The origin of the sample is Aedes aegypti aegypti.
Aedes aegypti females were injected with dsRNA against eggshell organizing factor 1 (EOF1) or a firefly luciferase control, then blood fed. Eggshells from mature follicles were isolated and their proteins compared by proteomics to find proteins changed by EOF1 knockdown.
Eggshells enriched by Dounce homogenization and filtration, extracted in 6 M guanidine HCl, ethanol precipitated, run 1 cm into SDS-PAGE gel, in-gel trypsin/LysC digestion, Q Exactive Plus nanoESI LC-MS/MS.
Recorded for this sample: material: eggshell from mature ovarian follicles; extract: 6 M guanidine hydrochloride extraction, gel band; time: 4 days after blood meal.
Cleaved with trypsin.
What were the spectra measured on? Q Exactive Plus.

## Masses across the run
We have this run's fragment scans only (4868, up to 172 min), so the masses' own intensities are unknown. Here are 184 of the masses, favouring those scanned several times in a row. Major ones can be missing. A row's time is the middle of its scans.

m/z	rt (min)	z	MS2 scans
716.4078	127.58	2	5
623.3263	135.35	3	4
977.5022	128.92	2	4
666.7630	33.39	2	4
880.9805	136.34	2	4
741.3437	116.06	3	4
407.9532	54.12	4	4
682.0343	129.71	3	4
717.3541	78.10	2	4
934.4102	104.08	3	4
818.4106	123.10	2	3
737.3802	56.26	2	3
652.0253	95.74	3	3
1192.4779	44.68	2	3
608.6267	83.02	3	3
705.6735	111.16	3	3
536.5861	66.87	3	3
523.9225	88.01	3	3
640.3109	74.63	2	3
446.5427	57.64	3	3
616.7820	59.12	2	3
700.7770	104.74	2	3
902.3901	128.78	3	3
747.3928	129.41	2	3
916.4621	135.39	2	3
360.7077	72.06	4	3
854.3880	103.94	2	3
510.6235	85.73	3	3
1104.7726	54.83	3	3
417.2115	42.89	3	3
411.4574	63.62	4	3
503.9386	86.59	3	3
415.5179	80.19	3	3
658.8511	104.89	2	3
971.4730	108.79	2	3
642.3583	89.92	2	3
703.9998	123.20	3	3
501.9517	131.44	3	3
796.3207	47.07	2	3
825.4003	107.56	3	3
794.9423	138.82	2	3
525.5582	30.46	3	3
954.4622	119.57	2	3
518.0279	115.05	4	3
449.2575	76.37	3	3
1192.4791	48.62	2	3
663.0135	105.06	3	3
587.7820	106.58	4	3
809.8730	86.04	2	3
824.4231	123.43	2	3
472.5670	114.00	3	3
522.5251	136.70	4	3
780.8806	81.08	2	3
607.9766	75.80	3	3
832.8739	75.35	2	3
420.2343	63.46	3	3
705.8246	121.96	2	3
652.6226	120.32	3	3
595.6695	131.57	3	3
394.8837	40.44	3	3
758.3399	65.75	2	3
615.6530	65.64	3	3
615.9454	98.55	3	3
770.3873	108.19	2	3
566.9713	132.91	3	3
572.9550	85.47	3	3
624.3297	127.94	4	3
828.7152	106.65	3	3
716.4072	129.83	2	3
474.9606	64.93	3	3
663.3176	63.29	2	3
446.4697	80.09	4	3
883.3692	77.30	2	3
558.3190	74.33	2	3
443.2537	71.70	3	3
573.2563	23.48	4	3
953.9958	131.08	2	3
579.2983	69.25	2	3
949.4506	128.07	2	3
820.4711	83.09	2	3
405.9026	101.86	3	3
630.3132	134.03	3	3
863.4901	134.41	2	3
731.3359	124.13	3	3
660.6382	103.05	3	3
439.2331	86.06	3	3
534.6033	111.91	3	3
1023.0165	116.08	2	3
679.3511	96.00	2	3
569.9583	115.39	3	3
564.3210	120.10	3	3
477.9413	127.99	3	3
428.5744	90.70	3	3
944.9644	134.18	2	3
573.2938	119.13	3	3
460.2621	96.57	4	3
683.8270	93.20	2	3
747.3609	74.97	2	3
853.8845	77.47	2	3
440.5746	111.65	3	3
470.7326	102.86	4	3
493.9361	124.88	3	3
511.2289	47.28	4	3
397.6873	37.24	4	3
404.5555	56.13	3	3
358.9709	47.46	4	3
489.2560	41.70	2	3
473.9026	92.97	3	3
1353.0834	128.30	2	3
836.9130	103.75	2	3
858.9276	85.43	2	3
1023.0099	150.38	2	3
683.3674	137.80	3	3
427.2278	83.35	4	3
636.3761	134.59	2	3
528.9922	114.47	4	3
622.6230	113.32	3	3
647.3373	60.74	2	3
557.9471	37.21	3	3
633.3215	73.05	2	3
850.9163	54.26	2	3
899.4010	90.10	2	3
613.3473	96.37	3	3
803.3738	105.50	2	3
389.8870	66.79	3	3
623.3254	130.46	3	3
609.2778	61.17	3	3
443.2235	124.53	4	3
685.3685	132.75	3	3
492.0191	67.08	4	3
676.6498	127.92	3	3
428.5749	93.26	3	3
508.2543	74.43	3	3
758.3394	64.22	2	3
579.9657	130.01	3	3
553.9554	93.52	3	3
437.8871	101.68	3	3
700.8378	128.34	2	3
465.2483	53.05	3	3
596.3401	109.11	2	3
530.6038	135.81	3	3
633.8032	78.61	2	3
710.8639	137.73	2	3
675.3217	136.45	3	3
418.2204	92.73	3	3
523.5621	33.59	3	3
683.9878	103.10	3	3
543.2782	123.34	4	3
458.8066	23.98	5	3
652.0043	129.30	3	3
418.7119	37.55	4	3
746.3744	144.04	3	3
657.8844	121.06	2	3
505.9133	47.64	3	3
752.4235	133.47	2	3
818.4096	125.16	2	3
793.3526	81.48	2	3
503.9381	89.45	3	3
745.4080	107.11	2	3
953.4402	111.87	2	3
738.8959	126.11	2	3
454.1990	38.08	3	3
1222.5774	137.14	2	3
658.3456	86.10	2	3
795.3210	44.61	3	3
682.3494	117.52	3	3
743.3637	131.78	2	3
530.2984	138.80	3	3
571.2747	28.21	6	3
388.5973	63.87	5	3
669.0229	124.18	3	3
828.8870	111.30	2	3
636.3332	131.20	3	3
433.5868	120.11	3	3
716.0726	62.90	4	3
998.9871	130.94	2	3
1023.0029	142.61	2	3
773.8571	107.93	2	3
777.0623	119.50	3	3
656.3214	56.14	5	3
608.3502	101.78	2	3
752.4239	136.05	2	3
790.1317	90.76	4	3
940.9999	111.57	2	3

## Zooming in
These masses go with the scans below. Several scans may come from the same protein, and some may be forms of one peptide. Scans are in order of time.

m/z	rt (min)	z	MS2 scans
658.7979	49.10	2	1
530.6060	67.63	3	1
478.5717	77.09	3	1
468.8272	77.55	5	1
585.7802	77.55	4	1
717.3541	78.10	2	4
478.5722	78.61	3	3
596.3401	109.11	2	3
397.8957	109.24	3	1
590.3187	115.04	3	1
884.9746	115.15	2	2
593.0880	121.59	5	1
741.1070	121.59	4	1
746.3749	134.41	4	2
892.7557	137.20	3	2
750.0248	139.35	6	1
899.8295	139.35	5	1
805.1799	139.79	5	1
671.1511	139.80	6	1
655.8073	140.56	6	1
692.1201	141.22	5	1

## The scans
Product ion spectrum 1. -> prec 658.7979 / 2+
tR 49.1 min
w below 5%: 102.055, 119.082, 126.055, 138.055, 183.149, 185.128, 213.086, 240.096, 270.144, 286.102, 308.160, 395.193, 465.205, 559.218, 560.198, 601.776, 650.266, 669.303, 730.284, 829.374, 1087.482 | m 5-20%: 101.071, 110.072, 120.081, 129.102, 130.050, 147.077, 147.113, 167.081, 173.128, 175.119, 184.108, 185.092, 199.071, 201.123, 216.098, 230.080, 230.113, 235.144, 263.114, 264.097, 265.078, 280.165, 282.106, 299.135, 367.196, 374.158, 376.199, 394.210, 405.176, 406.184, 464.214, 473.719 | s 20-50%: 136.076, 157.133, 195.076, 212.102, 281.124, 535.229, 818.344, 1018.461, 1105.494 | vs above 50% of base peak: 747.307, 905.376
Peaks accounted for: 175.119 -> y1 | 406.184 -> y3 | 535.229 -> y4 | 747.307 -> y6 | 374.158 -> y6++ | 818.344 -> y7 | 905.376 -> y8 | 1018.461 -> y9 | 1105.494 -> y10 | 601.776 -> y11++ | 212.102 -> b2 | 299.135 -> b3 | 730.284 -> y6-NH3 | 1087.482 -> y10-H2O | 195.076 -> b2-NH3 | 281.124 -> b3-H2O | 282.106 -> b3-NH3 | 394.210 -> b4-H2O | 395.193 -> b4-NH3 | 184.108 -> a2 | 167.081 -> int(PS-H2O) | 173.128 -> int(SL-CO) | 185.092 -> int(PS) | 201.123 -> int(SL) | 213.086 -> int(PD) | 102.055 -> Imm-E
Sequence: NPSLSAPDEC(cam)AR - 99%

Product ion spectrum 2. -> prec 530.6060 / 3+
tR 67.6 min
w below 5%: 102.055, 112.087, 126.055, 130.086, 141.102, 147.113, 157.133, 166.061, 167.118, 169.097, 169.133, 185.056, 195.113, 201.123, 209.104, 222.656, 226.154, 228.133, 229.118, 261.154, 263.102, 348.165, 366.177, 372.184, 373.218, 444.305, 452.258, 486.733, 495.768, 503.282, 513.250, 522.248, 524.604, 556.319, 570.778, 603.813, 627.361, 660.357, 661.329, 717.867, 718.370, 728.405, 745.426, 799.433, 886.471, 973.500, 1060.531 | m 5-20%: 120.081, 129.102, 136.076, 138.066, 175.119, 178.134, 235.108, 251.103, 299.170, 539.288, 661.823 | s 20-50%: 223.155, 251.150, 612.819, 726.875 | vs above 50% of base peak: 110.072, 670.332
Peaks accounted for: 175.119 -> y1 | 444.305 -> y3 | 222.656 -> y3++ | 745.426 -> y6 | 373.218 -> y6++ | 452.258 -> y8++ | 495.768 -> y9++ | 539.288 -> y10++ | 612.819 -> y11++ | 670.332 -> y12++ | 726.875 -> y13++ | 251.150 -> b2 | 366.177 -> b3 | 513.250 -> b4 | 556.319 -> y4-NH3 | 627.361 -> y5-NH3 | 728.405 -> y6-NH3 | 799.433 -> y7-NH3 | 886.471 -> y8-NH3 | 973.500 -> y9-NH3 | 1060.531 -> y10-NH3 | 603.813 -> y11-H2O++ | 661.329 -> y12-H2O++ | 661.823 -> y12-NH3++ | 717.867 -> y13-H2O++ | 718.370 -> y13-NH3++ | 348.165 -> b3-H2O | 223.155 -> a2 | 524.604 -> precursor-H2O+++ | 201.123 -> int(LD-CO) | 229.118 -> int(LD) | 235.108 -> int(FS) | 263.102 -> int(DF) | 102.055 -> Imm-E | 110.072 -> Imm-H | 112.087 -> Imm-R-NH3 | 120.081 -> Imm-F
Sequence: HLDFSSSATAELRR - 99%

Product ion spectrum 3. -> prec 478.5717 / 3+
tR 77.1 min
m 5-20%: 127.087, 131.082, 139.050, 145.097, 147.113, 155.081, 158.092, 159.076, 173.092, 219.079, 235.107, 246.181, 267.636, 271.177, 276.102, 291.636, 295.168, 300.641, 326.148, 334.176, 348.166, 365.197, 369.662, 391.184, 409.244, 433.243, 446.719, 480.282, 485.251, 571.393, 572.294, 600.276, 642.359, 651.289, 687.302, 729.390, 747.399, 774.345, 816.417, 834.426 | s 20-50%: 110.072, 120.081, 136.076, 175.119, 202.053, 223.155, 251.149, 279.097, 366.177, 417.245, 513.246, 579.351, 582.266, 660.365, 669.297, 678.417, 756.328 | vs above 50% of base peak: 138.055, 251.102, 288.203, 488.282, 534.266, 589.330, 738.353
Relative to scan 2, the neutral mass is about 156.10 Da lighter. Recurring here: scan 2's b2, b3, b4 and y1. Moved by the same mass, divided by the ion's charge: scan 2's y3 to 288.203 (y2 here), y6 to 589.330 (y5 here), y6++ to 295.168 (y5++ here).
Peaks accounted for: 175.119 -> y1 | 288.203 -> y2 | 417.245 -> y3 | 488.282 -> y4 | 589.330 -> y5 | 295.168 -> y5++ | 660.365 -> y6 | 747.399 -> y7 | 834.426 -> y8 | 251.149 -> b2 | 366.177 -> b3 | 513.246 -> b4 | 600.276 -> b5 | 300.641 -> b5++ | 687.302 -> b6 | 774.345 -> b7 | 158.092 -> y1-NH3 | 271.177 -> y2-NH3 | 642.359 -> y6-H2O | 729.390 -> y7-H2O | 365.197 -> y7-H2O++ | 816.417 -> y8-H2O | 348.166 -> b3-H2O | 582.266 -> b5-H2O | 291.636 -> b5-H2O++ | 669.297 -> b6-H2O | 756.328 -> b7-H2O | 223.155 -> a2 | 485.251 -> a4 | 131.082 -> int(SA-CO) | 145.097 -> int(AT-CO) | 155.081 -> int(AT-H2O) | 159.076 -> int(SA) | 173.092 -> int(AT) | 235.107 -> int(FS) | 110.072 -> Imm-H | 120.081 -> Imm-F
Sequence: HLDFSSSATAELR - 99%

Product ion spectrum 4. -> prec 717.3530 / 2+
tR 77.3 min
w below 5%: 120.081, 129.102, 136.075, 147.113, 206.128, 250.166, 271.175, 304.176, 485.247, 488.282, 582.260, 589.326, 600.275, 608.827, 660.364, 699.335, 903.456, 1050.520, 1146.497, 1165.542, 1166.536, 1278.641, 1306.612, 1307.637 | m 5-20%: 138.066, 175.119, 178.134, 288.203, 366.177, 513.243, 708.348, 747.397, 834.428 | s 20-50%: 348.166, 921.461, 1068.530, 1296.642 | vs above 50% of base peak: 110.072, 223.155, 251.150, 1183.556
Same neutral mass as scan 3, in a different charge state and at about the same time. Recurring here: scan 3's b5, y1, y2, y4, y5, y6, y7 and y8.
Peaks accounted for: 175.119 -> y1 | 288.203 -> y2 | 488.282 -> y4 | 589.326 -> y5 | 660.364 -> y6 | 747.397 -> y7 | 834.428 -> y8 | 921.461 -> y9 | 1068.530 -> y10 | 1183.556 -> y11 | 1296.642 -> y12 | 251.150 -> b2 | 366.177 -> b3 | 513.243 -> b4 | 600.275 -> b5 | 1146.497 -> b11 | 271.175 -> y2-NH3 | 903.456 -> y9-H2O | 1050.520 -> y10-H2O | 1165.542 -> y11-H2O | 1166.536 -> y11-NH3 | 1278.641 -> y12-H2O | 348.166 -> b3-H2O | 582.260 -> b5-H2O | 223.155 -> a2 | 485.247 -> a4 | 708.348 -> precursor-H2O++ | 110.072 -> Imm-H | 120.081 -> Imm-F
Sequence: HLDFSSSATAELR - 99%

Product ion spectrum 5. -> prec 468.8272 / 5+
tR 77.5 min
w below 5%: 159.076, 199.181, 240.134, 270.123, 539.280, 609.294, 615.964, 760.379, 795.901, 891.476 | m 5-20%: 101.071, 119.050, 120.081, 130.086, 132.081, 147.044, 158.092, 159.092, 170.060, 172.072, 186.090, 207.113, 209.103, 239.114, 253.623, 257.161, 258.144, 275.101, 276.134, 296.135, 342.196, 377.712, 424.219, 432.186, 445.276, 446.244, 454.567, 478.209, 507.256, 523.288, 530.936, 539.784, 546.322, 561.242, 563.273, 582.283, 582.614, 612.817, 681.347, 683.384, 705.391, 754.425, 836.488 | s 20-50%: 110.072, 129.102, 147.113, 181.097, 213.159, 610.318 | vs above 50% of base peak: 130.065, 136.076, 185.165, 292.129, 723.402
Peaks accounted for: 147.113 -> y1 | 445.276 -> y4 | 546.322 -> y5 | 683.384 -> y6 | 342.196 -> y6++ | 754.425 -> y7 | 377.712 -> y7++ | 891.476 -> y8 | 446.244 -> y8++ | 539.280 -> y9++ | 612.817 -> y10++ | 681.347 -> y11++ | 454.567 -> y11+++ | 760.379 -> y13++ | 507.256 -> y13+++ | 795.901 -> y14++ | 530.936 -> y14+++ | 292.129 -> b2 | 478.209 -> b3 | 129.102 -> y1-H2O | 130.086 -> y1-NH3 | 257.161 -> y2-H2O | 258.144 -> y2-NH3 | 275.101 -> b2-NH3 | 561.242 -> b4-H2O | 296.135 -> int(GTH) | 101.071 -> Imm-Q | 110.072 -> Imm-H | 120.081 -> Imm-F | 136.076 -> Imm-Y | 159.092 -> Imm-W | 539.784 -> y9++ M+1
Sequence: YQWTGNAGTHFWHAHTGLQK - 99%

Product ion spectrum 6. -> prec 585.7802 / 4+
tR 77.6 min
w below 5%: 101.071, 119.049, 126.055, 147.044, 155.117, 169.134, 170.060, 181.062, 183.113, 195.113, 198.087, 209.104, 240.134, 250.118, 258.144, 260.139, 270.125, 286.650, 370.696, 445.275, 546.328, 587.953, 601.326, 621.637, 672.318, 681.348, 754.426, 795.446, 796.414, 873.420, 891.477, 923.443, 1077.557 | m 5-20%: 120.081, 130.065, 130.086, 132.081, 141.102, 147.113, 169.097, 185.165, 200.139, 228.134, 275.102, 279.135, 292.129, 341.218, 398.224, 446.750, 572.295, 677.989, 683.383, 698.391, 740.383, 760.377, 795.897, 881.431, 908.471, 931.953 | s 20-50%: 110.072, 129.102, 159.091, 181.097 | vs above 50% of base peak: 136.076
The same neutral mass as scan 5, in a different charge state and at about the same time. Shared peaks include scan 5's y4, y5, y6, y7, y8, y11++, y13++ and y14++.
Peaks accounted for: 147.113 -> y1 | 445.275 -> y4 | 546.328 -> y5 | 683.383 -> y6 | 754.426 -> y7 | 891.477 -> y8 | 1077.557 -> y9 | 681.348 -> y11++ | 760.377 -> y13++ | 795.897 -> y14++ | 881.431 -> y16++ | 587.953 -> y16+++ | 931.953 -> y17++ | 621.637 -> y17+++ | 292.129 -> b2 | 129.102 -> y1-H2O | 130.086 -> y1-NH3 | 258.144 -> y2-NH3 | 923.443 -> y17-NH3++ | 275.102 -> b2-NH3 | 209.104 -> int(HA) | 101.071 -> Imm-Q | 110.072 -> Imm-H | 120.081 -> Imm-F | 136.076 -> Imm-Y | 159.091 -> Imm-W
Sequence: YQWTGNAGTHFWHAHTGLQK - 99%

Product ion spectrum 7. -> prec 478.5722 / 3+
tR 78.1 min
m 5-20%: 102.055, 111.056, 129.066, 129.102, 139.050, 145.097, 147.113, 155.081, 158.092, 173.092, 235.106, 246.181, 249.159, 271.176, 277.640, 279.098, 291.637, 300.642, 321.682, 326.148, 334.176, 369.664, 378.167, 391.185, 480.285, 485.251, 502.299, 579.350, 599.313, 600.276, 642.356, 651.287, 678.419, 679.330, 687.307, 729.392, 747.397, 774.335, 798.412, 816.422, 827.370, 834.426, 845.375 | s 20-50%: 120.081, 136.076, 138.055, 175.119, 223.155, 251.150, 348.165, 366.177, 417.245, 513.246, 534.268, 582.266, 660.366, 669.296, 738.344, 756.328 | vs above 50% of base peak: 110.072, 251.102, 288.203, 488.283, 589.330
Same precursor as scan 3. Shared peaks include scan 3's y1, y2, y3, y4, y5, y6, y7 and y8.
Peaks accounted for: 175.119 -> y1 | 288.203 -> y2 | 417.245 -> y3 | 488.283 -> y4 | 589.330 -> y5 | 660.366 -> y6 | 747.397 -> y7 | 834.426 -> y8 | 251.150 -> b2 | 366.177 -> b3 | 513.246 -> b4 | 600.276 -> b5 | 300.642 -> b5++ | 687.307 -> b6 | 774.335 -> b7 | 845.375 -> b8 | 158.092 -> y1-NH3 | 271.176 -> y2-NH3 | 642.356 -> y6-H2O | 321.682 -> y6-H2O++ | 729.392 -> y7-H2O | 816.422 -> y8-H2O | 348.165 -> b3-H2O | 582.266 -> b5-H2O | 291.637 -> b5-H2O++ | 669.296 -> b6-H2O | 756.328 -> b7-H2O | 827.370 -> b8-H2O | 223.155 -> a2 | 485.251 -> a4 | 145.097 -> int(AT-CO) | 155.081 -> int(AT-H2O) | 173.092 -> int(AT) | 235.106 -> int(FS) | 102.055 -> Imm-E | 110.072 -> Imm-H | 120.081 -> Imm-F
Sequence: HLDFSSSATAELR - 99%

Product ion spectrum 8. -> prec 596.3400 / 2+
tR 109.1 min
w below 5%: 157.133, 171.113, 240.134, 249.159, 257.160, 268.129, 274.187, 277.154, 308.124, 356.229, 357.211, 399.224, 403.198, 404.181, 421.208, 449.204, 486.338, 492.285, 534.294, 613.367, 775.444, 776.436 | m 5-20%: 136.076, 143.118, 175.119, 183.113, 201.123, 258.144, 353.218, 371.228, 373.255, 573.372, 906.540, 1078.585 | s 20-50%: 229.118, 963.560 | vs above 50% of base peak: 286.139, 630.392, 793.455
Peaks accounted for: 175.119 -> y1 | 274.187 -> y2 | 373.255 -> y3 | 486.338 -> y4 | 573.372 -> y5 | 630.392 -> y6 | 793.455 -> y7 | 906.540 -> y8 | 963.560 -> y9 | 1078.585 -> y10 | 229.118 -> b2 | 286.139 -> b3 | 399.224 -> b4 | 257.160 -> y2-NH3 | 356.229 -> y3-NH3 | 613.367 -> y6-NH3 | 775.444 -> y7-H2O | 776.436 -> y7-NH3 | 268.129 -> b3-H2O | 201.123 -> a2 | 258.144 -> a3 | 371.228 -> a4 | 143.118 -> int(GL-CO) | 171.113 -> int(GL) | 249.159 -> int(LY-CO) | 277.154 -> int(LY) | 308.124 -> int(YGS) | 357.211 -> int(GSIV) | 421.208 -> int(LYGS) | 449.204 -> int(DGLY) | 136.076 -> Imm-Y
Sequence: LDGLYGSIVVR - 99%

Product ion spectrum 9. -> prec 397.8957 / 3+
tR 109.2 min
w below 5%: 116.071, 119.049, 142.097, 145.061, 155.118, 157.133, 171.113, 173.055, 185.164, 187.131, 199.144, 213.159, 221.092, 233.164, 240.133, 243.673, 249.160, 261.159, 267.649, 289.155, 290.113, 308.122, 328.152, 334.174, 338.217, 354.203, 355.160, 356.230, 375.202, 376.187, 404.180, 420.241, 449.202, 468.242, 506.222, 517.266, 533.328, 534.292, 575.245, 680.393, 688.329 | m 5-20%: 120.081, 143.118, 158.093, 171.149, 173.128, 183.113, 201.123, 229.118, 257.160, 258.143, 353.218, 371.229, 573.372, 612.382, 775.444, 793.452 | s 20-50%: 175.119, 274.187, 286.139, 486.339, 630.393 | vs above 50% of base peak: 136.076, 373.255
The same neutral mass as scan 8, in a different charge state and at about the same time. Recurring here: scan 8's b3, y1, y2, y3, y4, y5, y6 and y7.
Peaks accounted for: 175.119 -> y1 | 274.187 -> y2 | 373.255 -> y3 | 187.131 -> y3++ | 486.339 -> y4 | 243.673 -> y4++ | 573.372 -> y5 | 630.393 -> y6 | 793.452 -> y7 | 229.118 -> b2 | 286.139 -> b3 | 158.093 -> y1-NH3 | 257.160 -> y2-NH3 | 356.230 -> y3-NH3 | 612.382 -> y6-H2O | 775.444 -> y7-H2O | 688.329 -> b7-H2O | 201.123 -> a2 | 258.143 -> a3 | 143.118 -> int(GL-CO) | 145.061 -> int(GS) | 171.113 -> int(GL) | 171.149 -> int(VV-CO) | 173.055 -> int(DG) | 185.164 -> int(IV-CO) | 199.144 -> int(VV) | 213.159 -> int(IV) | 221.092 -> int(YG) | 290.113 -> int(YGS-H2O) | 308.122 -> int(YGS) | 334.174 -> int(GLY) | 449.202 -> int(DGLY) | 136.076 -> Imm-Y
Sequence: LDGLYGSIVVR - 99%

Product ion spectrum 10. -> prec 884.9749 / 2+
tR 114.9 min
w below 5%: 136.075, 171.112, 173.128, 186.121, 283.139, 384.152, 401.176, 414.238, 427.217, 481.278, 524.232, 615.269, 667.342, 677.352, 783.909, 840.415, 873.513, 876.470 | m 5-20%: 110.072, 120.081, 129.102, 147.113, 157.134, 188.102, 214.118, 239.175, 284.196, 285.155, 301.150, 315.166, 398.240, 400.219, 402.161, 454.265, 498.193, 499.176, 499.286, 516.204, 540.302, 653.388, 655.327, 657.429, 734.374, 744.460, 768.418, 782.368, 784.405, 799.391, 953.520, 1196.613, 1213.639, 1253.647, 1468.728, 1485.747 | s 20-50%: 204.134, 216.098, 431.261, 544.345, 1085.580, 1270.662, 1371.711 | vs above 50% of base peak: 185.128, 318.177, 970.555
Peaks accounted for: 147.113 -> y1 | 204.134 -> y2 | 318.177 -> y3 | 431.261 -> y4 | 544.345 -> y5 | 657.429 -> y6 | 744.460 -> y7 | 970.555 -> y9 | 1085.580 -> y10 | 1213.639 -> y11 | 1270.662 -> y12 | 1371.711 -> y13 | 1485.747 -> y14 | 185.128 -> b2 | 284.196 -> b3 | 398.240 -> b4 | 499.286 -> b5 | 799.391 -> b8 | 129.102 -> y1-H2O | 301.150 -> y3-NH3 | 414.238 -> y4-NH3 | 1196.613 -> y11-NH3 | 1253.647 -> y12-NH3 | 677.352 -> y13-H2O++ | 1468.728 -> y14-NH3 | 734.374 -> y14-H2O++ | 783.909 -> y15-H2O++ | 784.405 -> y15-NH3++ | 481.278 -> b5-H2O | 667.342 -> b7-NH3 | 782.368 -> b8-NH3 | 157.134 -> a2 | 171.112 -> int(AV) | 188.102 -> int(NT-CO) | 214.118 -> int(VN) | 216.098 -> int(NT) | 285.155 -> int(AVN) | 315.166 -> int(VNT) | 401.176 -> int(NTGQ) | 402.161 -> int(TGQD) | 427.217 -> int(PESL) | 540.302 -> int(PESLL) | 653.388 -> int(PESLLI)
Sequence: LAVNTGQDPESLLINGK - 99%

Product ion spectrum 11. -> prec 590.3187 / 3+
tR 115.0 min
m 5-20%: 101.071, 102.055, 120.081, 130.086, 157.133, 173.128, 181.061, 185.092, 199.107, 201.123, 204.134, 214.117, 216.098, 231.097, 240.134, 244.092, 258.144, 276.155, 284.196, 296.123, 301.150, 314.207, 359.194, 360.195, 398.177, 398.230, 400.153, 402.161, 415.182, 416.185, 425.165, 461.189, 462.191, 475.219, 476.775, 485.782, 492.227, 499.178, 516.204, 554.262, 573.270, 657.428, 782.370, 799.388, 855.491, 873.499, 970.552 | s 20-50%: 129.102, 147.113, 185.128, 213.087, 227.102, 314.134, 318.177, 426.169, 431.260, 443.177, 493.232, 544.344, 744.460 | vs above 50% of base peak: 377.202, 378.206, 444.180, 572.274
Same neutral mass as scan 10, in a different charge state and at about the same time. Shared peaks include that scan's y1, y2, y3, y4, y5, y6, y7 and y9.
Peaks accounted for: 147.113 -> y1 | 204.134 -> y2 | 318.177 -> y3 | 431.260 -> y4 | 544.344 -> y5 | 657.428 -> y6 | 744.460 -> y7 | 873.499 -> y8 | 970.552 -> y9 | 485.782 -> y9++ | 185.128 -> b2 | 284.196 -> b3 | 799.388 -> b8 | 129.102 -> y1-H2O | 130.086 -> y1-NH3 | 301.150 -> y3-NH3 | 855.491 -> y8-H2O | 476.775 -> y9-H2O++ | 782.370 -> b8-NH3 | 157.133 -> a2 | 296.123 -> int(PES-H2O) | 314.134 -> int(PES) | 314.207 -> int(SLL) | 402.161 -> int(TGQD) | 101.071 -> Imm-Q | 102.055 -> Imm-E
Sequence: LAVNTGQDPESLLINGK - 99%

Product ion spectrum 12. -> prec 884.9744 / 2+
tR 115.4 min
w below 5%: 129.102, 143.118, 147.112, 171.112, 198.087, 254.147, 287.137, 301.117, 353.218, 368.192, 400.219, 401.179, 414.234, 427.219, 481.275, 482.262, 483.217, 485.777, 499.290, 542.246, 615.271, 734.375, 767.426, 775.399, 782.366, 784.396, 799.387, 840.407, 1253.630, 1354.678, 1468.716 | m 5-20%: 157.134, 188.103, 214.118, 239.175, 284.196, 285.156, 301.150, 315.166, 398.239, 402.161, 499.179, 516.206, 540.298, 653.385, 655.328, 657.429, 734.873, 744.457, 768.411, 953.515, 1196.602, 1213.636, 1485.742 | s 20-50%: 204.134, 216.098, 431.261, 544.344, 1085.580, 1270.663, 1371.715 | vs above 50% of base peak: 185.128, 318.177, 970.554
Same neutral mass as scan 11, at another charge and at about the same time. The peaks in common include scan 11's y2, y3, y4, y5, y6, y7, y9 and y9++.
Peaks accounted for: 147.112 -> y1 | 204.134 -> y2 | 318.177 -> y3 | 431.261 -> y4 | 544.344 -> y5 | 657.429 -> y6 | 744.457 -> y7 | 970.554 -> y9 | 485.777 -> y9++ | 1085.580 -> y10 | 1213.636 -> y11 | 1270.663 -> y12 | 1371.715 -> y13 | 1485.742 -> y14 | 185.128 -> b2 | 284.196 -> b3 | 398.239 -> b4 | 499.290 -> b5 | 799.387 -> b8 | 129.102 -> y1-H2O | 301.150 -> y3-NH3 | 414.234 -> y4-NH3 | 1196.602 -> y11-NH3 | 1253.630 -> y12-NH3 | 1354.678 -> y13-NH3 | 1468.716 -> y14-NH3 | 734.375 -> y14-H2O++ | 734.873 -> y14-NH3++ | 784.396 -> y15-NH3++ | 481.275 -> b5-H2O | 482.262 -> b5-NH3 | 782.366 -> b8-NH3 | 157.134 -> a2 | 143.118 -> int(AV-CO) | 171.112 -> int(AV) | 188.103 -> int(NT-CO) | 198.087 -> int(NT-H2O) | 214.118 -> int(VN) | 216.098 -> int(NT) | 285.156 -> int(AVN) | 315.166 -> int(VNT) | 401.179 -> int(NTGQ) | 402.161 -> int(TGQD) | 427.219 -> int(PESL) | 540.298 -> int(PESLL) | 653.385 -> int(PESLLI)
Sequence: LAVNTGQDPESLLINGK - 99%

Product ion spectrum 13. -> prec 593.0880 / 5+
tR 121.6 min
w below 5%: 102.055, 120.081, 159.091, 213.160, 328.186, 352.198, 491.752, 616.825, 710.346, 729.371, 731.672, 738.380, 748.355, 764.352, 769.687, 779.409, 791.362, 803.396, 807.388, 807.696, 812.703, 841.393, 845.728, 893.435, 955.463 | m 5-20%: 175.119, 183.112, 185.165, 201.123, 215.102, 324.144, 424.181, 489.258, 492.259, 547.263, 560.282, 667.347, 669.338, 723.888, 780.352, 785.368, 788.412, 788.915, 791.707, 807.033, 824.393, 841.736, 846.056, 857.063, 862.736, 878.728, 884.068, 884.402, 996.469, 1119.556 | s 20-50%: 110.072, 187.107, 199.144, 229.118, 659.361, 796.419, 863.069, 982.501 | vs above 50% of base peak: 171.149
Peaks accounted for: 175.119 -> y1 | 489.258 -> y3 | 659.361 -> y5 | 796.419 -> y6 | 982.501 -> y7 | 491.752 -> y7++ | 1119.556 -> y8 | 560.282 -> y8++ | 616.825 -> y9++ | 667.347 -> y10++ | 723.888 -> y11++ | 788.412 -> y12++ | 731.672 -> y17+++ | 769.687 -> y18+++ | 812.703 -> y19+++ | 845.728 -> y20+++ | 884.068 -> y21+++ | 199.144 -> b2 | 171.149 -> a2 | 185.165 -> int(VI-CO) | 187.107 -> int(DV-CO) | 201.123 -> int(ID-CO) | 213.160 -> int(VI) | 215.102 -> int(DV) | 229.118 -> int(ID) | 324.144 -> int(HW) | 328.186 -> int(VID) | 352.198 -> int(TIH) | 102.055 -> Imm-E | 110.072 -> Imm-H | 159.091 -> Imm-W | 788.915 -> y12++ M+1 | 846.056 -> y20+++ M+1 | 884.402 -> y21+++ M+1
Sequence: VVIDVENHM(ox)EGM(ox)ELTIHWHGIWQR - 99%

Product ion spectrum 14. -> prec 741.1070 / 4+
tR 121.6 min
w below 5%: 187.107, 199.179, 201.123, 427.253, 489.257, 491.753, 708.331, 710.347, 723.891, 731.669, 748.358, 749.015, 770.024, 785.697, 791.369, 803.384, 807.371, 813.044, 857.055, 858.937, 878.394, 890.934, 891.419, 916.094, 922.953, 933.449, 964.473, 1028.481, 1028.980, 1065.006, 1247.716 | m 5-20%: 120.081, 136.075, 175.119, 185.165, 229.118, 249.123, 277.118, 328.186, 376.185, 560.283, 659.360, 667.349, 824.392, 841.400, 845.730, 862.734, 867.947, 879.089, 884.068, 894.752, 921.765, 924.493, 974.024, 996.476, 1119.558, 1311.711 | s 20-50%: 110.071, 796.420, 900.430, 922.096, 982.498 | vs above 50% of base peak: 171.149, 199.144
The same neutral mass as scan 13, in a different charge state and at about the same time. Recurring here: that scan's y7++, y8, y8++, y10++, y11++, y17+++, y20+++ and y21+++.
Peaks accounted for: 175.119 -> y1 | 489.257 -> y3 | 659.360 -> y5 | 796.420 -> y6 | 982.498 -> y7 | 491.753 -> y7++ | 1119.558 -> y8 | 560.283 -> y8++ | 667.349 -> y10++ | 723.891 -> y11++ | 1028.481 -> y16++ | 731.669 -> y17+++ | 845.730 -> y20+++ | 884.068 -> y21+++ | 921.765 -> y22+++ | 199.144 -> b2 | 427.253 -> b4 | 996.476 -> y16-CH4SO++ | 171.149 -> a2 | 201.123 -> int(ID-CO) | 229.118 -> int(ID) | 328.186 -> int(VID) | 110.071 -> Imm-H | 922.096 -> y22+++ M+1 | 1028.980 -> y16++ M+1
Sequence: VVIDVENHM(ox)EGM(ox)ELTIHWHGIWQR - 99%

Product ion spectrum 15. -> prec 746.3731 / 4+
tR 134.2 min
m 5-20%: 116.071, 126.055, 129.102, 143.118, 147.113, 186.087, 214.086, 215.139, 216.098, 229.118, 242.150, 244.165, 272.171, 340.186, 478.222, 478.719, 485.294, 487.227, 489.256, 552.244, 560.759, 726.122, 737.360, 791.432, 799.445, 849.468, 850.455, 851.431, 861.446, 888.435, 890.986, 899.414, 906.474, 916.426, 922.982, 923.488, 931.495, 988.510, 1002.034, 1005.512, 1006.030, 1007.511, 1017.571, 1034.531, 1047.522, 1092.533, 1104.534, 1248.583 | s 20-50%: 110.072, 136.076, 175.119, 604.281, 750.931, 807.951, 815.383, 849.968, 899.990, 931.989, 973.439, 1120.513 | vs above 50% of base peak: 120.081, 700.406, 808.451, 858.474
Peaks accounted for: 175.119 -> y1 | 485.294 -> y4 | 700.406 -> y12++ | 750.931 -> y13++ | 807.951 -> y14++ | 858.474 -> y15++ | 931.989 -> y16++ | 1005.512 -> y17++ | 186.087 -> b2 | 489.256 -> b4 | 604.281 -> b5 | 815.383 -> b7 | 916.426 -> b8 | 973.439 -> b9 | 487.227 -> b9++ | 1120.513 -> b10 | 560.759 -> b10++ | 799.445 -> y14-NH3++ | 849.468 -> y15-H2O++ | 849.968 -> y15-NH3++ | 899.990 -> y16-CH4SO++ | 922.982 -> y16-H2O++ | 923.488 -> y16-NH3++ | 478.222 -> b9-H2O++ | 478.719 -> b9-NH3++ | 552.244 -> b10-NH3++ | 888.435 -> a8 | 215.139 -> int(TI) | 216.098 -> int(NT) | 340.186 -> int(PLE) | 120.081 -> Imm-F | 808.451 -> y14++ M+1
Sequence: GQFRDPNTGFM(ox)TNTPLEIFTITPGRR - 90%

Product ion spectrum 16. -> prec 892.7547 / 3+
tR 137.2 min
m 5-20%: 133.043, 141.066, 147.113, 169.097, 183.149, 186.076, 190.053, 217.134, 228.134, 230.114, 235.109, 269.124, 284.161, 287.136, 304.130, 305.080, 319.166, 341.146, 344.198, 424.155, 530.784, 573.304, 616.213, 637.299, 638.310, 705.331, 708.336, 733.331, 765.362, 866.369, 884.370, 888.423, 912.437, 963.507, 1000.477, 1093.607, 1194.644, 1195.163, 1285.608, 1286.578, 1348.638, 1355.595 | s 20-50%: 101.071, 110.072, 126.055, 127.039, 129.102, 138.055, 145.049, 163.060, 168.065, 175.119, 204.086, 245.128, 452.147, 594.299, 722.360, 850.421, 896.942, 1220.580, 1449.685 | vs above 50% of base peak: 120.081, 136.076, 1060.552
Peaks accounted for: 175.119 -> y1 | 594.299 -> y5 | 722.360 -> y6 | 850.421 -> y7 | 963.507 -> y8 | 1060.552 -> y9 | 530.784 -> y9++ | 1220.580 -> y10 | 1348.638 -> y11 | 1449.685 -> y12 | 896.942 -> y15++ | 287.136 -> b3 | 884.370 -> b8 | 705.331 -> y6-NH3 | 888.423 -> y15-NH3++ | 141.066 -> b2-H2O | 269.124 -> b3-H2O | 866.369 -> b8-H2O | 217.134 -> int(PF-CO) | 230.114 -> int(TQ) | 245.128 -> int(PF) | 344.198 -> int(VPF) | 573.304 -> int(PFVTQ) | 733.331 -> int(PFVTQC(cam)) | 101.071 -> Imm-Q | 120.081 -> Imm-F | 133.043 -> Imm-C(cam) | 136.076 -> Imm-Y
Sequence: GTQYYDGVPFVTQC(cam)PIQQGNTFR - 99%

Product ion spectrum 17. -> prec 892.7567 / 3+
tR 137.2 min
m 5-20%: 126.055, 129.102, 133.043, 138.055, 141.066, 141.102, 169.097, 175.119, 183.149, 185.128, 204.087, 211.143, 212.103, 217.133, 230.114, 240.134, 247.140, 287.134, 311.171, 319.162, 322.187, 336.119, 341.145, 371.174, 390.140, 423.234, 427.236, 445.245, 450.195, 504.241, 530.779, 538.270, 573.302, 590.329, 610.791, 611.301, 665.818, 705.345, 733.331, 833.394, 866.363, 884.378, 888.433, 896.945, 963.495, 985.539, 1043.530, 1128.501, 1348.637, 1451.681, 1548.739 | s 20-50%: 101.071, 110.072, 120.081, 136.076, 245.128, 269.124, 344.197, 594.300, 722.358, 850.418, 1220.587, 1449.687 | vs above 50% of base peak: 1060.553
Same precursor as scan 16 and at about the same time. The peaks in common include that scan's y7, y8, y9, y9++, y10, y11, y12 and y15++.
Peaks accounted for: 175.119 -> y1 | 322.187 -> y2 | 423.234 -> y3 | 594.300 -> y5 | 722.358 -> y6 | 850.418 -> y7 | 963.495 -> y8 | 1060.553 -> y9 | 530.779 -> y9++ | 1220.587 -> y10 | 610.791 -> y10++ | 1348.637 -> y11 | 1449.687 -> y12 | 1548.739 -> y13 | 896.945 -> y15++ | 287.134 -> b3 | 450.195 -> b4 | 884.378 -> b8 | 1128.501 -> b10 | 833.394 -> y7-NH3 | 1043.530 -> y9-NH3 | 665.818 -> y11-H2O++ | 888.433 -> y15-NH3++ | 141.066 -> b2-H2O | 269.124 -> b3-H2O | 866.363 -> b8-H2O | 183.149 -> int(PI-CO) | 211.143 -> int(PI) | 212.103 -> int(TQ-H2O) | 217.133 -> int(PF-CO) | 230.114 -> int(TQ) | 245.128 -> int(PF) | 336.119 -> int(YDG) | 344.197 -> int(VPF) | 371.174 -> int(C(cam)PI) | 445.245 -> int(PFVT) | 573.302 -> int(PFVTQ) | 733.331 -> int(PFVTQC(cam)) | 101.071 -> Imm-Q | 120.081 -> Imm-F | 133.043 -> Imm-C(cam) | 136.076 -> Imm-Y
Sequence: GTQYYDGVPFVTQC(cam)PIQQGNTFR - 99%

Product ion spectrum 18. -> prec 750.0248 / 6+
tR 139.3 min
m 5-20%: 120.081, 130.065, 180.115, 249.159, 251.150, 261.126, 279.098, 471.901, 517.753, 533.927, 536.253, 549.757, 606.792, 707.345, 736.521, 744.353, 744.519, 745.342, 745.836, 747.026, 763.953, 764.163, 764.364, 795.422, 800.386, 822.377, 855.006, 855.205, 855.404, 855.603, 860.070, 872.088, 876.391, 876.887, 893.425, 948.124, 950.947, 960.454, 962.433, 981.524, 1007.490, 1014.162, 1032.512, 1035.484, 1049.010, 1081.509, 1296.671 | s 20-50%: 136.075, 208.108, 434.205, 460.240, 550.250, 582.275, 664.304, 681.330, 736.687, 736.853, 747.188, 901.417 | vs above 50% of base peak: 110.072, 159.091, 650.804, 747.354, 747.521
Peaks accounted for: 460.240 -> y8++ | 517.753 -> y9++ | 582.275 -> y10++ | 650.804 -> y11++ | 434.205 -> y11+++ | 707.345 -> y12++ | 471.901 -> y12+++ | 800.386 -> y13++ | 533.927 -> y13+++ | 901.417 -> y15++ | 950.947 -> y16++ | 1007.490 -> y17++ | 681.330 -> b6 | 208.108 -> b2-H2O | 664.304 -> b6-NH3 | 962.433 -> b9-NH3 | 549.757 -> b10-H2O++ | 550.250 -> b10-NH3++ | 606.792 -> b11-NH3++ | 745.342 -> b13-H2O++ | 745.836 -> b13-NH3++ | 876.391 -> b15-H2O++ | 876.887 -> b15-NH3++ | 747.026 -> precursor-H2O^6 | 747.188 -> precursor-NH3^6 | 251.150 -> int(HL) | 261.126 -> int(IM(ox)) | 279.098 -> int(YD) | 110.072 -> Imm-H | 120.081 -> Imm-F | 136.075 -> Imm-Y | 159.091 -> Imm-W | 747.354 -> precursor-NH3^6 M+1 | 747.521 -> precursor-NH3^6 M+2
Sequence: QPPSRDPNSHLYDFDLTTHIM(ox)LVSDWLHEDAAERYPGR - 90%

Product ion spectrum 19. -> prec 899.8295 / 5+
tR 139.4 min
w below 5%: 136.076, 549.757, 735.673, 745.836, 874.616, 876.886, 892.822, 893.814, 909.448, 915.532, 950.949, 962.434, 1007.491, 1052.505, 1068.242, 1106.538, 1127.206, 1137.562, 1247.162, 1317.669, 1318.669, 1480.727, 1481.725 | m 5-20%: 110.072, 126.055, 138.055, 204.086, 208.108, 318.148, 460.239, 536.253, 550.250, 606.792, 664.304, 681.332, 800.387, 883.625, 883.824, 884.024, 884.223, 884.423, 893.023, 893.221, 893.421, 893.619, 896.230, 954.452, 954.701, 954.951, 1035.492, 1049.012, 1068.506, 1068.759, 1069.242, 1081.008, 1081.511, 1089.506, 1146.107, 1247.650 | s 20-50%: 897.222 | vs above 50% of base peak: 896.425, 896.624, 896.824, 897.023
The same neutral mass as scan 18, at another charge and at about the same time. Shared peaks include scan 18's b6, y8++, y13++, y16++ and y17++.
Peaks accounted for: 460.239 -> y8++ | 800.387 -> y13++ | 950.949 -> y16++ | 1007.491 -> y17++ | 1081.008 -> y18++ | 909.448 -> y23+++ | 1089.506 -> y27+++ | 1127.206 -> y28+++ | 681.332 -> b6 | 1049.012 -> y18-CH4SO++ | 208.108 -> b2-H2O | 664.304 -> b6-NH3 | 962.434 -> b9-NH3 | 549.757 -> b10-H2O++ | 550.250 -> b10-NH3++ | 606.792 -> b11-NH3++ | 745.836 -> b13-NH3++ | 876.886 -> b15-NH3++ | 896.230 -> precursor-H2O^5 | 896.425 -> precursor-NH3^5 | 110.072 -> Imm-H | 136.076 -> Imm-Y | 896.624 -> precursor-NH3^5 M+1 | 896.824 -> precursor-NH3^5 M+2 | 897.023 -> precursor-NH3^5 M+3 | 1081.511 -> y18++ M+1
Sequence: QPPSRDPNSHLYDFDLTTHIM(ox)LVSDWLHEDAAERYPGR - 90%

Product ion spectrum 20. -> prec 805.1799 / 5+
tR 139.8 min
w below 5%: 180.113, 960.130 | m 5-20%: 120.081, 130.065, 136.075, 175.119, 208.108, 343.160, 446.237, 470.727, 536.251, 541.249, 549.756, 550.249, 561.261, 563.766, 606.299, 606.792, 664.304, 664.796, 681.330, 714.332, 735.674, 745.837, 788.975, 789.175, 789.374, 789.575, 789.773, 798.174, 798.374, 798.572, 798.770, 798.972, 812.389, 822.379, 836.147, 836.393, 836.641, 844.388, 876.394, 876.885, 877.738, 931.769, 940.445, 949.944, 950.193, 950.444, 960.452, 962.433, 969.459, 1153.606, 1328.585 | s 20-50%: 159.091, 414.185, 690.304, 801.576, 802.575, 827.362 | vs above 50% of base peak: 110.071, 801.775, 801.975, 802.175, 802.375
Compared with scan 18, this peptide measures about 473.24 Da lighter. The peaks in common include that scan's b6. Shifted by that mass, divided by the ion's charge: scan 18's y11++ to 414.185 (y7++ here), y12++ to 470.727 (y8++ here), y13++ to 563.766 (y9++ here), y15++ to 664.796 (y11++ here), y16++ to 714.332 (y12++ here).
Peaks accounted for: 175.119 -> y1 | 446.237 -> y4 | 561.261 -> y5 | 690.304 -> y6 | 827.362 -> y7 | 414.185 -> y7++ | 940.445 -> y8 | 470.727 -> y8++ | 563.766 -> y9++ | 1328.585 -> y11 | 664.796 -> y11++ | 714.332 -> y12++ | 844.388 -> y14++ | 969.459 -> y16++ | 931.769 -> y23+++ | 681.330 -> b6 | 812.389 -> y14-CH4SO++ | 960.452 -> y16-H2O++ | 208.108 -> b2-H2O | 664.304 -> b6-NH3 | 962.433 -> b9-NH3 | 549.756 -> b10-H2O++ | 550.249 -> b10-NH3++ | 606.299 -> b11-H2O++ | 606.792 -> b11-NH3++ | 745.837 -> b13-NH3++ | 876.394 -> b15-H2O++ | 876.885 -> b15-NH3++ | 801.576 -> precursor-H2O^5 | 801.775 -> precursor-NH3^5 | 110.071 -> Imm-H | 120.081 -> Imm-F | 136.075 -> Imm-Y | 159.091 -> Imm-W | 801.975 -> precursor-NH3^5 M+1 | 802.175 -> precursor-NH3^5 M+2 | 802.375 -> precursor-NH3^5 M+3
Sequence: QPPSRDPNSHLYDFDLTTHIM(ox)LVSDWLHEDAAER - 90%

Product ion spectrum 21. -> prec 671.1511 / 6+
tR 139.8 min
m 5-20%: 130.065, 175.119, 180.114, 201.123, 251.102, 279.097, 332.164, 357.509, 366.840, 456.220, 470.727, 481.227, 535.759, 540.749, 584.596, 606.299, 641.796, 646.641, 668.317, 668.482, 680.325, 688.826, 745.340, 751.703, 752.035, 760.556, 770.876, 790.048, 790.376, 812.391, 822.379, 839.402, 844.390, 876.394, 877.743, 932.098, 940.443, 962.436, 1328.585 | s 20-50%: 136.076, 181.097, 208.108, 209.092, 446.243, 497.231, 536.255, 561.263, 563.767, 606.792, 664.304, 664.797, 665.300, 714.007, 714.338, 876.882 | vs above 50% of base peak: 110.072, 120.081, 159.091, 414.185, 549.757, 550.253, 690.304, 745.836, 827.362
The same neutral mass as scan 20, in a different charge state and at about the same time. Shared peaks include that scan's y7, y7++, y8, y8++, y9++, y11, y11++ and y14++.
Peaks accounted for: 175.119 -> y1 | 561.263 -> y5 | 690.304 -> y6 | 827.362 -> y7 | 414.185 -> y7++ | 940.443 -> y8 | 470.727 -> y8++ | 563.767 -> y9++ | 1328.585 -> y11 | 664.797 -> y11++ | 770.876 -> y13++ | 844.390 -> y14++ | 646.641 -> y16+++ | 680.325 -> y17+++ | 714.007 -> y18+++ | 751.703 -> y19+++ | 790.048 -> y20+++ | 812.391 -> y14-CH4SO++ | 208.108 -> b2-H2O | 209.092 -> b2-NH3 | 664.304 -> b6-NH3 | 332.164 -> b6-H2O++ | 962.436 -> b9-NH3 | 481.227 -> b9-H2O++ | 549.757 -> b10-H2O++ | 550.253 -> b10-NH3++ | 606.299 -> b11-H2O++ | 606.792 -> b11-NH3++ | 745.340 -> b13-H2O++ | 745.836 -> b13-NH3++ | 876.394 -> b15-H2O++ | 876.882 -> b15-NH3++ | 668.317 -> precursor-NH3^6 | 251.102 -> int(YD-CO) | 279.097 -> int(YD) | 456.220 -> int(PSRD) | 110.072 -> Imm-H | 120.081 -> Imm-F | 136.076 -> Imm-Y | 159.091 -> Imm-W | 665.300 -> y11++ M+1 | 668.482 -> precursor-NH3^6 M+1 | 714.338 -> y18+++ M+1 | 752.035 -> y19+++ M+1 | 790.376 -> y20+++ M+1
Sequence: QPPSRDPNSHLYDFDLTTHIM(ox)LVSDWLHEDAAER - 90%

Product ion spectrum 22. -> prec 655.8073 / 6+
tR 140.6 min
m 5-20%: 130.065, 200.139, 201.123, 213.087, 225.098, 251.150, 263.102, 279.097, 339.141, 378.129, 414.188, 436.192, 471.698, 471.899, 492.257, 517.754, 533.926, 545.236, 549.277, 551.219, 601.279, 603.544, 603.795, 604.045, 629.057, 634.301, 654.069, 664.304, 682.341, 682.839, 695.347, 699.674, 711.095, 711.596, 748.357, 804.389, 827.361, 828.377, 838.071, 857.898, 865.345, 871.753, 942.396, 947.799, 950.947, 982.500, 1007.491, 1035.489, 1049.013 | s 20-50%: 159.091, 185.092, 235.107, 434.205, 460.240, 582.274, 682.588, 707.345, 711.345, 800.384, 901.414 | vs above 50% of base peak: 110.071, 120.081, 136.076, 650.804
Against scan 18, the neutral mass is about 565.31 Da lighter. Shared peaks include that scan's y11+++, y12++, y12+++, y13++, y13+++, y15++, y16++ and y17++.
Peaks accounted for: 492.257 -> y4 | 460.240 -> y8++ | 517.754 -> y9++ | 582.274 -> y10++ | 650.804 -> y11++ | 434.205 -> y11+++ | 707.345 -> y12++ | 471.899 -> y12+++ | 800.384 -> y13++ | 533.926 -> y13+++ | 857.898 -> y14++ | 901.414 -> y15++ | 601.279 -> y15+++ | 950.947 -> y16++ | 634.301 -> y16+++ | 1007.491 -> y17++ | 804.389 -> y20+++ | 838.071 -> y21+++ | 871.753 -> y22+++ | 947.799 -> y24+++ | 213.087 -> b2 | 551.219 -> b5 | 664.304 -> b6 | 827.361 -> b7 | 414.188 -> b7++ | 942.396 -> b8 | 471.698 -> b8++ | 545.236 -> b9++ | 185.092 -> a2 | 225.098 -> int(SH) | 235.107 -> int(DF-CO) | 251.150 -> int(HL) | 263.102 -> int(DF) | 279.097 -> int(YD) | 339.141 -> int(NSH) | 378.129 -> int(DFD) | 436.192 -> int(PNSH) | 549.277 -> int(PNSHL) | 110.071 -> Imm-H | 120.081 -> Imm-F | 136.076 -> Imm-Y | 159.091 -> Imm-W
Sequence: DPNSHLYDFDLTTHIM(ox)LVSDWLHEDAAERYPGR - 99%

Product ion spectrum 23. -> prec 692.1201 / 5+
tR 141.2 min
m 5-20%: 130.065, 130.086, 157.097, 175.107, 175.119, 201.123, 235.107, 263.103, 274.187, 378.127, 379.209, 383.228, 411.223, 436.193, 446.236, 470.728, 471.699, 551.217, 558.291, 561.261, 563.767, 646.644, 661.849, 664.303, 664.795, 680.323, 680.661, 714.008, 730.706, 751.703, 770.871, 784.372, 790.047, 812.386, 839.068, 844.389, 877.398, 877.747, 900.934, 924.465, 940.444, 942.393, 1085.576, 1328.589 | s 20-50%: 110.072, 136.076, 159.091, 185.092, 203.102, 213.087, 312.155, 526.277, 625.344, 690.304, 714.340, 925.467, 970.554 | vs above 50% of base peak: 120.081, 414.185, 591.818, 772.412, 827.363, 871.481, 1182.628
Against scan 22, this peptide measures about 473.24 Da lighter. The peaks in common include that scan's b2, b5, b6, b7, b7++, b8 and b8++. Shifted by that mass, divided by the ion's charge: scan 22's y12++ to 470.728 (y8++ here), y13++ to 563.767 (y9++ here), y15++ to 664.795 (y11++ here), y17++ to 770.871 (y13++ here), y20+++ to 646.644 (y16+++ here).
Peaks accounted for: 175.119 -> y1 | 446.236 -> y4 | 561.261 -> y5 | 690.304 -> y6 | 940.444 -> y8 | 470.728 -> y8++ | 563.767 -> y9++ | 1328.589 -> y11 | 664.795 -> y11++ | 770.871 -> y13++ | 844.389 -> y14++ | 900.934 -> y15++ | 646.644 -> y16+++ | 680.323 -> y17+++ | 714.008 -> y18+++ | 751.703 -> y19+++ | 790.047 -> y20+++ | 839.068 -> y21+++ | 213.087 -> b2 | 551.217 -> b5 | 664.303 -> b6 | 827.363 -> b7 | 414.185 -> b7++ | 942.393 -> b8 | 471.699 -> b8++ | 812.386 -> y14-CH4SO++ | 185.092 -> a2 | 175.107 -> int(TT-CO) | 203.102 -> int(TT) | 235.107 -> int(DF-CO) | 263.103 -> int(DF) | 378.127 -> int(DFD) | 436.193 -> int(PNSH) | 110.072 -> Imm-H | 120.081 -> Imm-F | 136.076 -> Imm-Y | 159.091 -> Imm-W | 680.661 -> y17+++ M+1 | 714.340 -> y18+++ M+1
Sequence: DPNSHLYDFDLTTHIM(ox)LVSDWLHEDAAER - 99%

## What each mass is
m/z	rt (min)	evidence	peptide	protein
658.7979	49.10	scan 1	NPSLSAPDEC(cam)AR	Putative multicopper oxidase (A0A0P6IU09)
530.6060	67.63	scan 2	HLDFSSSATAELRR	Putative multicopper oxidase (A0A0P6IU09)
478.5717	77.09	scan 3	HLDFSSSATAELR	Putative multicopper oxidase (A0A0P6IU09)
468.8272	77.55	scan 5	YQWTGNAGTHFWHAHTGLQK	Putative multicopper oxidase (A0A0P6IU09)
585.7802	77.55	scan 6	YQWTGNAGTHFWHAHTGLQK	Putative multicopper oxidase (A0A0P6IU09)
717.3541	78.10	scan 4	HLDFSSSATAELR	Putative multicopper oxidase (A0A0P6IU09)
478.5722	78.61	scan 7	HLDFSSSATAELR	Putative multicopper oxidase (A0A0P6IU09)
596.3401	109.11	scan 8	LDGLYGSIVVR	Putative multicopper oxidase (A0A0P6IU09)
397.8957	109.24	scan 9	LDGLYGSIVVR	Putative multicopper oxidase (A0A0P6IU09)
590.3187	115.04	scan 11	LAVNTGQDPESLLINGK	Putative multicopper oxidase (A0A0P6IU09)
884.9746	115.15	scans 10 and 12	LAVNTGQDPESLLINGK	Putative multicopper oxidase (A0A0P6IU09)
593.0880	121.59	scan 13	VVIDVENHM(ox)EGM(ox)ELTIHWHGIWQR	Putative multicopper oxidase (A0A0P6IU09)
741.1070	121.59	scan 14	VVIDVENHM(ox)EGM(ox)ELTIHWHGIWQR	Putative multicopper oxidase (A0A0P6IU09)
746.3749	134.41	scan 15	GQFRDPNTGFM(ox)TNTPLEIFTITPGRR	Putative multicopper oxidase (A0A0P6IU09)
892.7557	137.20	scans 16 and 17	GTQYYDGVPFVTQC(cam)PIQQGNTFR	Putative multicopper oxidase (A0A0P6IU09)
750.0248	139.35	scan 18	QPPSRDPNSHLYDFDLTTHIM(ox)LVSDWLHEDAAERYPGR	Putative multicopper oxidase (A0A0P6IU09)
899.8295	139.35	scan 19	QPPSRDPNSHLYDFDLTTHIM(ox)LVSDWLHEDAAERYPGR	Putative multicopper oxidase (A0A0P6IU09)
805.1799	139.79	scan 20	QPPSRDPNSHLYDFDLTTHIM(ox)LVSDWLHEDAAER	Putative multicopper oxidase (A0A0P6IU09)
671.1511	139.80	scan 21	QPPSRDPNSHLYDFDLTTHIM(ox)LVSDWLHEDAAER	Putative multicopper oxidase (A0A0P6IU09)
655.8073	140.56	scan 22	DPNSHLYDFDLTTHIM(ox)LVSDWLHEDAAERYPGR	Putative multicopper oxidase (A0A0P6IU09)
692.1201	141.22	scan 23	DPNSHLYDFDLTTHIM(ox)LVSDWLHEDAAER	Putative multicopper oxidase (A0A0P6IU09)

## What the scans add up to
- Scans 1, 2, 3, 4, 5, 6, 7, 8, 9, 10, 11, 12, 13, 14, 15, 16, 17, 18, 19, 20, 21, 22 and 23: 13 peptides of Putative multicopper oxidase (A0A0P6IU09). These scans cover residues 138-163 and 237-395 of its 765 residues.